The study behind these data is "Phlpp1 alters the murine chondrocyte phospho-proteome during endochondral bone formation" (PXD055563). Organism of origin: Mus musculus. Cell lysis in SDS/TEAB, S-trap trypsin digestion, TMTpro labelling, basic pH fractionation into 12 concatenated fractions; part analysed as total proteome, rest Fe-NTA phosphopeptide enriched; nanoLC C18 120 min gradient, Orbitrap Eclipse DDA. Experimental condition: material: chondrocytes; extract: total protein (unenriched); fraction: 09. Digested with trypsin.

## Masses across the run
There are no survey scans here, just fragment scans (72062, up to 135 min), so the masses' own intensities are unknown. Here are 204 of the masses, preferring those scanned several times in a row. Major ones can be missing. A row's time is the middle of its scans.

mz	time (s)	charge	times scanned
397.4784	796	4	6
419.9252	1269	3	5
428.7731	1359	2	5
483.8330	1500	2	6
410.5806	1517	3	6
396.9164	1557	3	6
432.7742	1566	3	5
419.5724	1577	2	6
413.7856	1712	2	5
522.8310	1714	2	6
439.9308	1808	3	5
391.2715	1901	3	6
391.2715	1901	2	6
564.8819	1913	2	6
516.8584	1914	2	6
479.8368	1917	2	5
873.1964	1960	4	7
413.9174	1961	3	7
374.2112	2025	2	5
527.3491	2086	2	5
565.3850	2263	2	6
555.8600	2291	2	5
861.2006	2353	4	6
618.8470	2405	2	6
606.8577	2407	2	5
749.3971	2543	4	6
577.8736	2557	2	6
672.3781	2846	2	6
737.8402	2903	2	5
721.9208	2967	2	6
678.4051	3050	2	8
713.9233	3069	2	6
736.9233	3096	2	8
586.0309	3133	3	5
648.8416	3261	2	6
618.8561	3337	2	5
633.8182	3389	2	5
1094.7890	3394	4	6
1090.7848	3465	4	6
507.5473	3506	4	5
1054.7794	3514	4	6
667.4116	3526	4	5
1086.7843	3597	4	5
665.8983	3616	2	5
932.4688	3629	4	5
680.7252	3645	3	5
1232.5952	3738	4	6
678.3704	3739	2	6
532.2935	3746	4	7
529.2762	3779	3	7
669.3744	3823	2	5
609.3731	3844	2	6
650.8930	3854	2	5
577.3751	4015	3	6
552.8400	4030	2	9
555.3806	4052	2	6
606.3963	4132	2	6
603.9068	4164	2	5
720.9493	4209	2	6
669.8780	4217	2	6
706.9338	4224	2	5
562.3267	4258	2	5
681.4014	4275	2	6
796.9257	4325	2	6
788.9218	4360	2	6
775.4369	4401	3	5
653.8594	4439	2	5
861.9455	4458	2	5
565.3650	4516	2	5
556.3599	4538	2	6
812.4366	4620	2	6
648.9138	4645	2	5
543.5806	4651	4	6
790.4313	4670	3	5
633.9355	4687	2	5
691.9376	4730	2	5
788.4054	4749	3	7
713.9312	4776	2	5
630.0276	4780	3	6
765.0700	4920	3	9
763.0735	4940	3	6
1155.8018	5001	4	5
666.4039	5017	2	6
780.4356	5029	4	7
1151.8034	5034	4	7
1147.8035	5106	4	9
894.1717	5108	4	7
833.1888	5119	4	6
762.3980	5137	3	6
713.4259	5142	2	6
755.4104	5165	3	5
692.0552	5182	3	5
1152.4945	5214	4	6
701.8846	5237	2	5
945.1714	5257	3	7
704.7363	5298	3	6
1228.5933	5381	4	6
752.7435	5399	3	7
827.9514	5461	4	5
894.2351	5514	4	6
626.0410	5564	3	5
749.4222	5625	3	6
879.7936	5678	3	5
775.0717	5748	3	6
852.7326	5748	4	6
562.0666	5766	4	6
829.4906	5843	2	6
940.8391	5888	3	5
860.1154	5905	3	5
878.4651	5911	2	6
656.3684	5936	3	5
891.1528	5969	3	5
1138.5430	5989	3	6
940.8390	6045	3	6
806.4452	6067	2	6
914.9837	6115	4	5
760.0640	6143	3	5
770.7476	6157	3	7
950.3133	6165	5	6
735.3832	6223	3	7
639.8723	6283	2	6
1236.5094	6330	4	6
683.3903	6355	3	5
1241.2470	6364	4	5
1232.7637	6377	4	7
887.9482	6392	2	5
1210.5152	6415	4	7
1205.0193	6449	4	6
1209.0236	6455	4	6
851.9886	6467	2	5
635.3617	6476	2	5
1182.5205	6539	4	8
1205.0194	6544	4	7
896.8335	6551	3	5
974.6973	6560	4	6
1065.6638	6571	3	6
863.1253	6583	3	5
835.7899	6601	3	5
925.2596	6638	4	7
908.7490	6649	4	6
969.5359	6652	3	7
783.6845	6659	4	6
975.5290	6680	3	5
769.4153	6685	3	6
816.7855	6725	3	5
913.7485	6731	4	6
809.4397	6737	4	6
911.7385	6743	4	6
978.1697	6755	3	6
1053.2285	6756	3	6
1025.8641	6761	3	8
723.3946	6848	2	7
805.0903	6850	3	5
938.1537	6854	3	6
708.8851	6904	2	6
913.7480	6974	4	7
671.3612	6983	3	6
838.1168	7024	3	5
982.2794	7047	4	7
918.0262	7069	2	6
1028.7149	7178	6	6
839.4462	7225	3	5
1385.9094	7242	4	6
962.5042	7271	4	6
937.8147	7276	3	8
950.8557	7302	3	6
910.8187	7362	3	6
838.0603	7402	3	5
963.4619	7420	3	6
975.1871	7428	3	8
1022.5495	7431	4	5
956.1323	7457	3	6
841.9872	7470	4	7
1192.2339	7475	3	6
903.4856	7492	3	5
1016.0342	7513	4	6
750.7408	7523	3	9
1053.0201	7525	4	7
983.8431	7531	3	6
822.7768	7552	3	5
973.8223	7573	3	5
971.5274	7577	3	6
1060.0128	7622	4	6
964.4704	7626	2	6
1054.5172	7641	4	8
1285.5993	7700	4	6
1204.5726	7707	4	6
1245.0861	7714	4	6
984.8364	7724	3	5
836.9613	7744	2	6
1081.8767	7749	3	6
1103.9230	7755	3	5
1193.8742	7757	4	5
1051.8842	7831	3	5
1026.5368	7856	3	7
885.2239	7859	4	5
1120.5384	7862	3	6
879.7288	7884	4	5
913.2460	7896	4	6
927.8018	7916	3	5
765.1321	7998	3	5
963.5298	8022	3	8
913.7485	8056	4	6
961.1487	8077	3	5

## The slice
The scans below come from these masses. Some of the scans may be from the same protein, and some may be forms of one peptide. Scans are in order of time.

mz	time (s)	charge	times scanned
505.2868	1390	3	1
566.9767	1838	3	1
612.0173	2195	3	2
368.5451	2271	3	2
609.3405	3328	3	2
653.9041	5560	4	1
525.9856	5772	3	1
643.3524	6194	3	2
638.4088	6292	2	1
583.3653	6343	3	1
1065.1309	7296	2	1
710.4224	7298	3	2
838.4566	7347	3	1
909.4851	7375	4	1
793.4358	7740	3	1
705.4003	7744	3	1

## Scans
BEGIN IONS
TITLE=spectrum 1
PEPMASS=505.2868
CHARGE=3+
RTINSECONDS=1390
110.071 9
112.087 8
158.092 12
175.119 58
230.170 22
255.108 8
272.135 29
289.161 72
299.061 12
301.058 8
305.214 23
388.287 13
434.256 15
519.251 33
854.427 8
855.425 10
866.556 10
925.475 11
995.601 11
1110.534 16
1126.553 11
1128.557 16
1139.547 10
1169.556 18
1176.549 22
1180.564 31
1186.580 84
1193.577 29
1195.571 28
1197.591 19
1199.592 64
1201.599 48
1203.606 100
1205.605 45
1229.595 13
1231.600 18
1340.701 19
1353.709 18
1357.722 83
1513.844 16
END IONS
Ions assigned: 175.119: y1 +R, 289.161: y2 +N, 519.251: y4 +TE, 434.256: b1 +(tmtpro)-E, 866.556: b2 +K(tmtpro), 995.601: b3 +E, 158.092: y1-NH3, 272.135: y2-NH3, 1513.844: precursor, 112.087: R-NH3 immonium, 305.214: whole tag
Possible identities:
1. (tmtpro)-EK(tmtpro)ETENR | 0.99
From: Sodium/myo-inositol cotransporter (Slc5a3, Q9JKZ2)

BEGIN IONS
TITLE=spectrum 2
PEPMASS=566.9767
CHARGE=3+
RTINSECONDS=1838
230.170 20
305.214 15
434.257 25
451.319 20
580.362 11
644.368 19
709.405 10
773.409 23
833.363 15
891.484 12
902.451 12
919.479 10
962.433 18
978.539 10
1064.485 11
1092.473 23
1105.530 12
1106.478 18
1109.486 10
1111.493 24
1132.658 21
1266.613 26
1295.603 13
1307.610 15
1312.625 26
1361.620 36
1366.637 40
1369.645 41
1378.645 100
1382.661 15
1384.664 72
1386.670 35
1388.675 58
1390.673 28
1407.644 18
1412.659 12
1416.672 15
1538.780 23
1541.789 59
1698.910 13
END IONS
Ions assigned: 451.319: y1 +K(tmtpro), 580.362: y2 +E, 709.405: y3 +E, 434.257: b1 +(tmtpro)-E, 919.479: b5, 644.368: b3-NH3, 773.409: b4-NH3, 902.451: b5-NH3, 891.484: a5, 1698.910: precursor, 305.214: whole tag
Possible identities:
1. (tmtpro)-EAREEAEEK(tmtpro) | 0.90
From: Ran-specific GTPase-activating protein (Ranbp1, P34022)

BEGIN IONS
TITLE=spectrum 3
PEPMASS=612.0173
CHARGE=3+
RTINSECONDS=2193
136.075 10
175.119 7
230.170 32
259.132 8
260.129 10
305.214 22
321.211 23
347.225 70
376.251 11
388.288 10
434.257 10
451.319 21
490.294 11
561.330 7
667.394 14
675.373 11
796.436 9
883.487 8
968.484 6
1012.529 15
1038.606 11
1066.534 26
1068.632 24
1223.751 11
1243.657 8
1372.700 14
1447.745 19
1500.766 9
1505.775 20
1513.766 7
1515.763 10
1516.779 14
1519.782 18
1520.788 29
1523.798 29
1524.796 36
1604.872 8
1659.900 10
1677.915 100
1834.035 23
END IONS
Ions assigned: 451.319: y1 +K(tmtpro), 667.394: y3 +SE, 796.436: y4 +E, 968.484: y6 +GD, 434.257: b1 +(tmtpro)-E, 1038.606: b4 +K(tmtpro)GD, 1834.035: precursor, 305.214: whole tag
Possible identities:
1. (tmtpro)-EK(tmtpro)GDESEK(tmtpro) | 0.90
From: Arf-GAP with coiled-coil, ANK repeat and PH domain-containing protein 2 (Acap2, Q6ZQK5)

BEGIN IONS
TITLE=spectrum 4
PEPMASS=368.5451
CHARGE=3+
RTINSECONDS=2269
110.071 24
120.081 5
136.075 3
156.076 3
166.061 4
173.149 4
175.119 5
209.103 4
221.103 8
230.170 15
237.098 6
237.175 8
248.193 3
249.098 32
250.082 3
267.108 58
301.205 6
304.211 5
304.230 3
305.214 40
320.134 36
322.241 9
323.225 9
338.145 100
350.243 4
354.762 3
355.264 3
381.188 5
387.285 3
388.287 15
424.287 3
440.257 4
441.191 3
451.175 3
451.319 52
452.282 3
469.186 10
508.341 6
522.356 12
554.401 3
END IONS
Ions assigned: 451.319: y1 +K(tmtpro), 522.356: y2 +A, 267.108: b2 +EH, 338.145: b3 +A, 469.186: b4 +M, 249.098: b2-H2O, 320.134: b3-H2O, 451.175: b4-H2O, 441.191: a4, 209.103: internal HA, 110.071: H immonium, 305.214: whole tag
Possible identities:
1. EHAMLAK(tmtpro) | 0.98
From: Eukaryotic peptide chain release factor GTP-binding subunit ERF3A (Gspt1, Q8R050) (or a close relative)

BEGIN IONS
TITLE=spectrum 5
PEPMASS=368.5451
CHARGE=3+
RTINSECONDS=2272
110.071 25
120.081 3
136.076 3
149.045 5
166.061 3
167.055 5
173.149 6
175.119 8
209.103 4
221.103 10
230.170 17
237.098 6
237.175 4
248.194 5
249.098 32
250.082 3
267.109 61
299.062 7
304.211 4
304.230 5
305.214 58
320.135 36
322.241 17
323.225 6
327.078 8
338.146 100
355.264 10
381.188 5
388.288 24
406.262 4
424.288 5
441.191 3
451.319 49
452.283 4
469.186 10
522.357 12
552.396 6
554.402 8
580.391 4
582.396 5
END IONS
The same precursor as scan 4 and at about the same time. The peaks in common include scan 4's b2, b3, b4, y1 and y2.
Ions assigned: 451.319: y1 +K(tmtpro), 522.357: y2 +A, 267.109: b2 +EH, 338.146: b3 +A, 469.186: b4 +M, 249.098: b2-H2O, 320.135: b3-H2O, 441.191: a4, 209.103: internal HA, 110.071: H immonium, 305.214: whole tag
Possible identities:
1. EHAMLAK(tmtpro) | 0.98
From: Eukaryotic peptide chain release factor GTP-binding subunit ERF3A (Gspt1, Q8R050) (or a close relative)

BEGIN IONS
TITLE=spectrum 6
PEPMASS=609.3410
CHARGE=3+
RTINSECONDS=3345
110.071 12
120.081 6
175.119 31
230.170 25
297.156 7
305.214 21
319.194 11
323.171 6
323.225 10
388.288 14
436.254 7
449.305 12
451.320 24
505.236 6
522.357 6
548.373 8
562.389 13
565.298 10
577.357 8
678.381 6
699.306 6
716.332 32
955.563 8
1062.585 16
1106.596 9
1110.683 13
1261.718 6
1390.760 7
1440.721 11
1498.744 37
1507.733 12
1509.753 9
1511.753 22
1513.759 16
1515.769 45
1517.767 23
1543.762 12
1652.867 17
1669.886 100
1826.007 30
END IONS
Ions assigned: 175.119: y1 +R, 505.236: y5, 716.332: y7 +PN, 1261.718: y9 +LK(tmtpro), 1390.760: y10 +E, 436.254: b1 +(tmtpro)-M, 565.298: b2 +E, 678.381: b3 +L, 1110.683: b4 +K(tmtpro), 699.306: y7-NH3, 1826.007: precursor, 305.214: whole tag
Possible identities:
1. (tmtpro)-MELK(tmtpro)PNAGSDR | 0.99
From: Ran-specific GTPase-activating protein (Ranbp1, P34022)

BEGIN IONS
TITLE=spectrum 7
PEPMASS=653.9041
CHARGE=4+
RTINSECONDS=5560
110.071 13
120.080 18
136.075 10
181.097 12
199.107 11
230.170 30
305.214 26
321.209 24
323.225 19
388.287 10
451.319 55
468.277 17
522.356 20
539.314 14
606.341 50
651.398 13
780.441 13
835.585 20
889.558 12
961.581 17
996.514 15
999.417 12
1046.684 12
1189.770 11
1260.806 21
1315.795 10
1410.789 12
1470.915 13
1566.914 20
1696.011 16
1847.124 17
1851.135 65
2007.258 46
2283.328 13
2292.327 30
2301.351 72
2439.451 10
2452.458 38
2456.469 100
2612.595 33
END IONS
Ions assigned: 451.319: y1 +K(tmtpro), 1046.684: y3 +K(tmtpro)Y, 1470.915: y7, 2007.258: y12, 606.341: b3 +(tmtpro)-SVD, 1566.914: b12, 2612.595: precursor, 136.075: Y immonium, 305.214: whole tag
Possible identities:
1. (tmtpro)-SVDGPIRLPIVDK(tmtpro)YK(tmtpro) | 0.90
From: Eukaryotic peptide chain release factor GTP-binding subunit ERF3A (Gspt1, Q8R050)

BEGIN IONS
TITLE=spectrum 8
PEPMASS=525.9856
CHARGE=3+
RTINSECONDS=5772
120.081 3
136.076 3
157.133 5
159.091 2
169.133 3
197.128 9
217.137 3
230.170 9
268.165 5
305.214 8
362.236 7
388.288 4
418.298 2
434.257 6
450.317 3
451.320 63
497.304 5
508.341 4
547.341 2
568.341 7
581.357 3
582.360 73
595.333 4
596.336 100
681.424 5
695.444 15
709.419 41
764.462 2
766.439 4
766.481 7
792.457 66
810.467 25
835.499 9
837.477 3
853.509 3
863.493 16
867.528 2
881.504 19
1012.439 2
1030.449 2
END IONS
Ions assigned: 451.320: y1 +K(tmtpro), 582.360: y2 +M, 695.444: y3 +I, 766.481: y4 +A, 867.528: y5 +T, 362.236: b1 +(tmtpro)-G, 596.336: b3 +YA, 709.419: b4 +L, 810.467: b5 +T, 881.504: b6 +A, 792.457: b5-H2O, 863.493: b6-H2O, 497.304: a2, 568.341: a3, 681.424: a4, 853.509: a6, 136.076: Y immonium, 305.214: whole tag
Possible identities:
1. (tmtpro)-GYALTAIMK(tmtpro) | 0.90
2. (tmtpro)-GYAITALMK(tmtpro) | 0.05
The I/L forms fit the peaks equally well.
From: AP-1 complex subunit gamma-1 (Ap1g1, P22892) (or a close relative)

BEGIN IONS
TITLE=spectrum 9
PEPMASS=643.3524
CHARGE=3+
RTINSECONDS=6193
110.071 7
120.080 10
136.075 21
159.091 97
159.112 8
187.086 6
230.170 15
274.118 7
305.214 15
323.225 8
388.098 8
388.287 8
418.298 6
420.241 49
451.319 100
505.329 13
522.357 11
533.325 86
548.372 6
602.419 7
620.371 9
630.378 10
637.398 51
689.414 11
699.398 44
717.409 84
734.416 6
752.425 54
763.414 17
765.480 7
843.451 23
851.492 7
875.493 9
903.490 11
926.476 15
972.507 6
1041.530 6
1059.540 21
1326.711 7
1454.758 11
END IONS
Ions assigned: 451.319: y1 +K(tmtpro), 637.398: y2 +W, 752.425: y3 +D, 851.492: y4 +V, 420.241: b1 +(tmtpro)-D, 533.325: b2 +L, 630.378: b3 +P, 717.409: b4 +S, 903.490: b5 +W, 620.371: y2-NH3, 734.416: y3-H2O, 699.398: b4-H2O, 972.507: b6-H2O, 1059.540: b7-H2O, 505.329: a2, 689.414: a4, 875.493: a5, 274.118: internal SW, 159.091: W immonium, 305.214: whole tag
Possible identities:
1. (tmtpro)-DLPSWSSVDWK(tmtpro) | 0.99
From: F-box only protein 4 (Fbxo4, Q8CHQ0)

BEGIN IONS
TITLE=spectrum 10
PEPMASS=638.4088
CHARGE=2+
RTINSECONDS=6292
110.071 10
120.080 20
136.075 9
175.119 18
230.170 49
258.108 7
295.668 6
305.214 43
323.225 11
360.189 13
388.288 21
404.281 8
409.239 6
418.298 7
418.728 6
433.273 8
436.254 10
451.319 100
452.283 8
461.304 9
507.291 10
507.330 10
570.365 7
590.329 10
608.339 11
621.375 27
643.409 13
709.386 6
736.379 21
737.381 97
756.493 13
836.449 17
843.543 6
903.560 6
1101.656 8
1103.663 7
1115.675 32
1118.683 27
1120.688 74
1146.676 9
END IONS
Ions assigned: 175.119: y1 +R, 843.543: y7, 433.273: b2 +(tmtpro)-GA, 643.409: b4 +PL, 756.493: b5 +L, 903.560: b6 +F, 120.080: F immonium, 305.214: whole tag
Possible identities:
1. (tmtpro)-GAPLLFVVR | 0.90
From: SID1 transmembrane family member 2 (Sidt2, Q8CIF6)

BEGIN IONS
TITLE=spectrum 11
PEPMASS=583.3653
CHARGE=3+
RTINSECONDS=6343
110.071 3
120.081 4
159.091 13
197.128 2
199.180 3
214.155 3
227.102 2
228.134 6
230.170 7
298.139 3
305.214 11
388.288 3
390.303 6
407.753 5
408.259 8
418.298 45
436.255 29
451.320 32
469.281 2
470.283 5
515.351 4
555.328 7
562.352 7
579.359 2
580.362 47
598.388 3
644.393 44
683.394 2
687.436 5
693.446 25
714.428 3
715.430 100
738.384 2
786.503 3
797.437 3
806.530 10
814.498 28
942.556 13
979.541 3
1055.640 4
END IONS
Ions assigned: 451.320: y1 +K(tmtpro), 580.362: y2 +E, 693.446: y3 +I, 806.530: y4 +L, 418.298: b1 +(tmtpro)-L, 515.351: b2 +P, 644.393: b3 +E, 715.430: b4 +A, 814.498: b5 +V, 942.556: b6 +Q, 1055.640: b7 +L, 562.352: y2-H2O, 390.303: a1, 687.436: a4, 786.503: a5, 227.102: internal PE, 228.134: internal VQ, 298.139: internal PEA, 305.214: whole tag
Possible identities:
1. (tmtpro)-LPEAVQLIEK(tmtpro) | 0.99
From: Gamma-soluble NSF attachment protein (Napg, Q9CWZ7)

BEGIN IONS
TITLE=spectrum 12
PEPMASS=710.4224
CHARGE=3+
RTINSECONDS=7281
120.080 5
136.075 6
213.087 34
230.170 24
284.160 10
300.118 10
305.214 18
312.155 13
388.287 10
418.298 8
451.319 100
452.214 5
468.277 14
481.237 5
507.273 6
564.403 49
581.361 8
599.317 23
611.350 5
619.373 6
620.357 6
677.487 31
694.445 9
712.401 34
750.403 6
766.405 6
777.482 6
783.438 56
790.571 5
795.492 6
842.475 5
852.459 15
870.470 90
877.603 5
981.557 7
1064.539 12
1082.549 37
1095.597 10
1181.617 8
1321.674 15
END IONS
Ions assigned: 451.319: y1 +K(tmtpro), 564.403: y2 +L, 677.487: y3 +L, 790.571: y4 +I, 877.603: y5 +S, 468.277: b1 +(tmtpro)-Y, 599.317: b2 +M, 712.401: b3 +L, 783.438: b4 +A, 870.470: b5 +S, 1082.549: b7 +PD, 1181.617: b8 +V, 852.459: b5-H2O, 1064.539: b7-H2O, 1321.674: b10-H2O, 842.475: a5, 213.087: internal PD, 300.118: internal SPD, 312.155: internal PDV, 136.075: Y immonium, 305.214: whole tag
Possible identities:
1. (tmtpro)-YMLASPDVASILLK(tmtpro) | 0.99
From: Sodium/myo-inositol cotransporter (Slc5a3, Q9JKZ2)

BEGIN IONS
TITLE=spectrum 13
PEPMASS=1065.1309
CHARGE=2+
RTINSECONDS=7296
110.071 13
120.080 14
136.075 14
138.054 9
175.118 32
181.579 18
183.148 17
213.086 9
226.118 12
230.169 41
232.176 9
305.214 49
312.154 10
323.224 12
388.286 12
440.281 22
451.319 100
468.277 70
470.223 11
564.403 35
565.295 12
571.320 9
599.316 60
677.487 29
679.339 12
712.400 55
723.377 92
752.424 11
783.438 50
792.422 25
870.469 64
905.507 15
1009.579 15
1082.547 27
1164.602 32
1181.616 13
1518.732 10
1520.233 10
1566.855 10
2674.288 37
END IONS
Same neutral mass as scan 12, at another charge and at about the same time. Recurring here: scan 12's b3, b4, b5, b7, b8, y1, y2 and y3.
Ions assigned: 451.319: y1 +K(tmtpro), 564.403: y2 +L, 677.487: y3 +L, 468.277: b1 +(tmtpro)-Y, 599.316: b2 +M, 712.400: b3 +L, 783.438: b4 +A, 870.469: b5 +S, 1082.547: b7 +PD, 1181.616: b8 +V, 440.281: a1, 571.320: a2, 213.086: internal PD, 312.154: internal PDV, 470.223: internal PDVAS, 136.075: Y immonium, 305.214: whole tag
Possible identities:
1. (tmtpro)-YMLASPDVASILLK(tmtpro) | 0.99
From: Sodium/myo-inositol cotransporter (Slc5a3, Q9JKZ2)

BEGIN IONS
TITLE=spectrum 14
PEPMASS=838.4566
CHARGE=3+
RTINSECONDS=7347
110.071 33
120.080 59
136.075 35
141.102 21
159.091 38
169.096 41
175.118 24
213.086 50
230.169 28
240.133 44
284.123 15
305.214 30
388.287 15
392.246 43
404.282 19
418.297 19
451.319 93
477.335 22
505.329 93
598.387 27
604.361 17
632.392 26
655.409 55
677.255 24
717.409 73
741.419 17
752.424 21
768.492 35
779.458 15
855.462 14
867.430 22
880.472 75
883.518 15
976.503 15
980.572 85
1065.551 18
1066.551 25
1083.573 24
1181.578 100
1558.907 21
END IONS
Ions assigned: 451.319: y1 +K(tmtpro), 598.387: y2 +F, 655.409: y3 +G, 768.492: y4 +L, 883.518: y5 +D, 980.572: y6 +P, 392.246: b1 +(tmtpro)-S, 505.329: b2 +I, 717.409: b4 +PD, 880.472: b5 +Y, 1066.551: b6 +W, 1181.578: b7 +D, 477.335: a2, 141.102: internal PA-CO, 169.096: internal PA, 213.086: internal PD, 240.133: internal PAA, 284.123: internal DPA, 677.255: internal PDYWD, 120.080: F immonium, 136.075: Y immonium, 159.091: W immonium, 305.214: whole tag
Possible identities:
1. (tmtpro)-SIPDYWDPAALPDLGFK(tmtpro) | 0.99
From: Protein mono-ADP-ribosyltransferase PARP12 (Parp12, Q8BZ20)

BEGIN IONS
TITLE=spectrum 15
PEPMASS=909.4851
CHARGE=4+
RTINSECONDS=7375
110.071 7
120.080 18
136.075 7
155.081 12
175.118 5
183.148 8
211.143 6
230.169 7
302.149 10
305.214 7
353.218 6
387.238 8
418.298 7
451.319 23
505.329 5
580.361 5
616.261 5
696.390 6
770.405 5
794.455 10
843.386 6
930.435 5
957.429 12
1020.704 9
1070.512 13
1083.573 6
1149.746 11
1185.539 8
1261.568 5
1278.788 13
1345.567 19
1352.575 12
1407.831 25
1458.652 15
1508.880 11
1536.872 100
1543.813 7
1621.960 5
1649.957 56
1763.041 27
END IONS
Ions assigned: 175.118: y1 +R, 616.261: y5, 843.386: y7 +NL, 957.429: y8 +N, 1070.512: y9 +L, 1185.539: y10 +D, 1345.567: y11 +C(cam), 1458.652: y12 +L, 418.298: b1 +(tmtpro)-L, 1020.704: b4 +K(tmtpro)GI, 1149.746: b5 +E, 1278.788: b6 +E, 1407.831: b7 +E, 1536.872: b8 +E, 1649.957: b9 +I, 1763.041: b10 +L, 302.149: y3-NH3, 1508.880: a8, 1621.960: a9, 155.081: internal PG, 183.148: internal LP-CO, 211.143: internal LP, 110.071: H immonium, 120.080: F immonium, 305.214: whole tag
Possible identities:
1. (tmtpro)-LK(tmtpro)GIEEEEILPGFILC(cam)DLNNLC(cam)HSGR | 0.99
From: Eukaryotic peptide chain release factor GTP-binding subunit ERF3A (Gspt1, Q8R050)

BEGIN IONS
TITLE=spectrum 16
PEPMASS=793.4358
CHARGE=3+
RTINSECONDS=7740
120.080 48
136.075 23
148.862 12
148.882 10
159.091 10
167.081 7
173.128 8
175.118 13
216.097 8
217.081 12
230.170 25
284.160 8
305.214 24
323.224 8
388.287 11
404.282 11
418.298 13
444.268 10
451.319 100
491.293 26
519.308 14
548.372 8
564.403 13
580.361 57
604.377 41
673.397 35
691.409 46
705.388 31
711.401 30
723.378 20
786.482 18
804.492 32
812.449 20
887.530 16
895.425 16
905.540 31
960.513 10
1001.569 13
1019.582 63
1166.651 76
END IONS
Ions assigned: 451.319: y1 +K(tmtpro), 580.361: y2 +E, 711.401: y3 +M, 812.449: y4 +T, 491.293: b1 +(tmtpro)-W, 604.377: b2 +I, 691.409: b3 +S, 804.492: b4 +L, 905.540: b5 +T, 1019.582: b6 +N, 1166.651: b7 +F, 673.397: b3-H2O, 786.482: b4-H2O, 887.530: b5-H2O, 1001.569: b6-H2O, 216.097: internal TN, 217.081: internal SE, 120.080: F immonium, 159.091: W immonium, 305.214: whole tag
Possible identities:
1. (tmtpro)-WISLTNFISEATMEK(tmtpro) | 0.99
From: Protein AAR2 homolog (Aar2, Q9D2V5)

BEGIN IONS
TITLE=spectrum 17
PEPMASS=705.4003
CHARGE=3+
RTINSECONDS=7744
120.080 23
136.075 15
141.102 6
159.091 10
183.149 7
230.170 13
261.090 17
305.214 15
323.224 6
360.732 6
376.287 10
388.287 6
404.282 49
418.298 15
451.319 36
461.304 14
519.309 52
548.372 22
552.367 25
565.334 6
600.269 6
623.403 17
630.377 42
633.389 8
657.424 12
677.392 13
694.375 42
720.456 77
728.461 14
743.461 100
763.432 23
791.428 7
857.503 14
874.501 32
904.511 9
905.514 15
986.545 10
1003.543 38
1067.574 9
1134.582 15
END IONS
Ions assigned: 451.319: y1 +K(tmtpro), 552.367: y2 +T, 623.403: y3 +A, 720.456: y4 +P, 360.732: y4^2, 404.282: b1 +(tmtpro)-V, 630.377: b3 +PE, 743.461: b4 +L, 874.501: b5 +M, 1003.543: b6 +E, 1134.582: b7 +M, 376.287: a1, 261.090: internal ME, 600.269: internal PELME, 120.080: F immonium, 305.214: whole tag
Possible identities:
1. (tmtpro)-VPELMEMFLPATK(tmtpro) | 0.99
From: AP-1 complex subunit gamma-1 (Ap1g1, P22892)

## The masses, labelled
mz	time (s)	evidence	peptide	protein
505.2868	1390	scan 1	(tmtpro)-EK(tmtpro)ETENR	Slc5a3
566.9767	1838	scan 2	(tmtpro)-EAREEAEEK(tmtpro)	Ranbp1
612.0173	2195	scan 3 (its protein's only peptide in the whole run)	(tmtpro)-EK(tmtpro)GDESEK(tmtpro)	Acap2 (rests on one peptide)
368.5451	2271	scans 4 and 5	EHAMLAK(tmtpro)	Gspt1 (or a close relative)
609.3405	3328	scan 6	(tmtpro)-MELK(tmtpro)PNAGSDR	Ranbp1
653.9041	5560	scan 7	(tmtpro)-SVDGPIRLPIVDK(tmtpro)YK(tmtpro)	Gspt1
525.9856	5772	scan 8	(tmtpro)-GYALTAIMK(tmtpro)	Ap1g1 (or a close relative)
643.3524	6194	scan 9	(tmtpro)-DLPSWSSVDWK(tmtpro)	Fbxo4
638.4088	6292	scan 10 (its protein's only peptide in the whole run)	(tmtpro)-GAPLLFVVR	Sidt2 (rests on one peptide)
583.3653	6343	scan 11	(tmtpro)-LPEAVQLIEK(tmtpro)	Napg
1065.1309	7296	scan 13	(tmtpro)-YMLASPDVASILLK(tmtpro)	Slc5a3
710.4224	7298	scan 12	(tmtpro)-YMLASPDVASILLK(tmtpro)	Slc5a3
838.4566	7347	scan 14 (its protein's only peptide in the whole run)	(tmtpro)-SIPDYWDPAALPDLGFK(tmtpro)	Parp12 (rests on one peptide)
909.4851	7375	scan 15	(tmtpro)-LK(tmtpro)GIEEEEILPGFILC(cam)DLNNLC(cam)HSGR	Gspt1
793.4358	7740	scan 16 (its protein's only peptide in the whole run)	(tmtpro)-WISLTNFISEATMEK(tmtpro)	Aar2 (rests on one peptide)
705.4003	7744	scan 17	(tmtpro)-VPELMEMFLPATK(tmtpro)	Ap1g1

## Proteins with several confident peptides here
- Scans 1, 12 and 13: 2 peptides of Sodium/myo-inositol cotransporter (Slc5a3, Q9JKZ2). These scans cover residues 217-230 and 645-651 of its 718 residues.
- Scans 2 and 6: 2 peptides of Ran-specific GTPase-activating protein (Ranbp1, P34022). These scans cover residues 108-118 and 190-198 of its 203 residues.
- Scans 4, 5, 7 and 15: 3 peptides of Eukaryotic peptide chain release factor GTP-binding subunit ERF3A (Gspt1, Q8R050). These scans cover residues 339-345, 434-448 and 503-528 of its 636 residues. 1 of the peptides could also come from a close relative.
- Scans 8 and 17: 2 peptides of AP-1 complex subunit gamma-1 (Ap1g1, P22892). These scans cover residues 168-180 and 524-532 of its 822 residues. 1 of the peptides could also come from a close relative.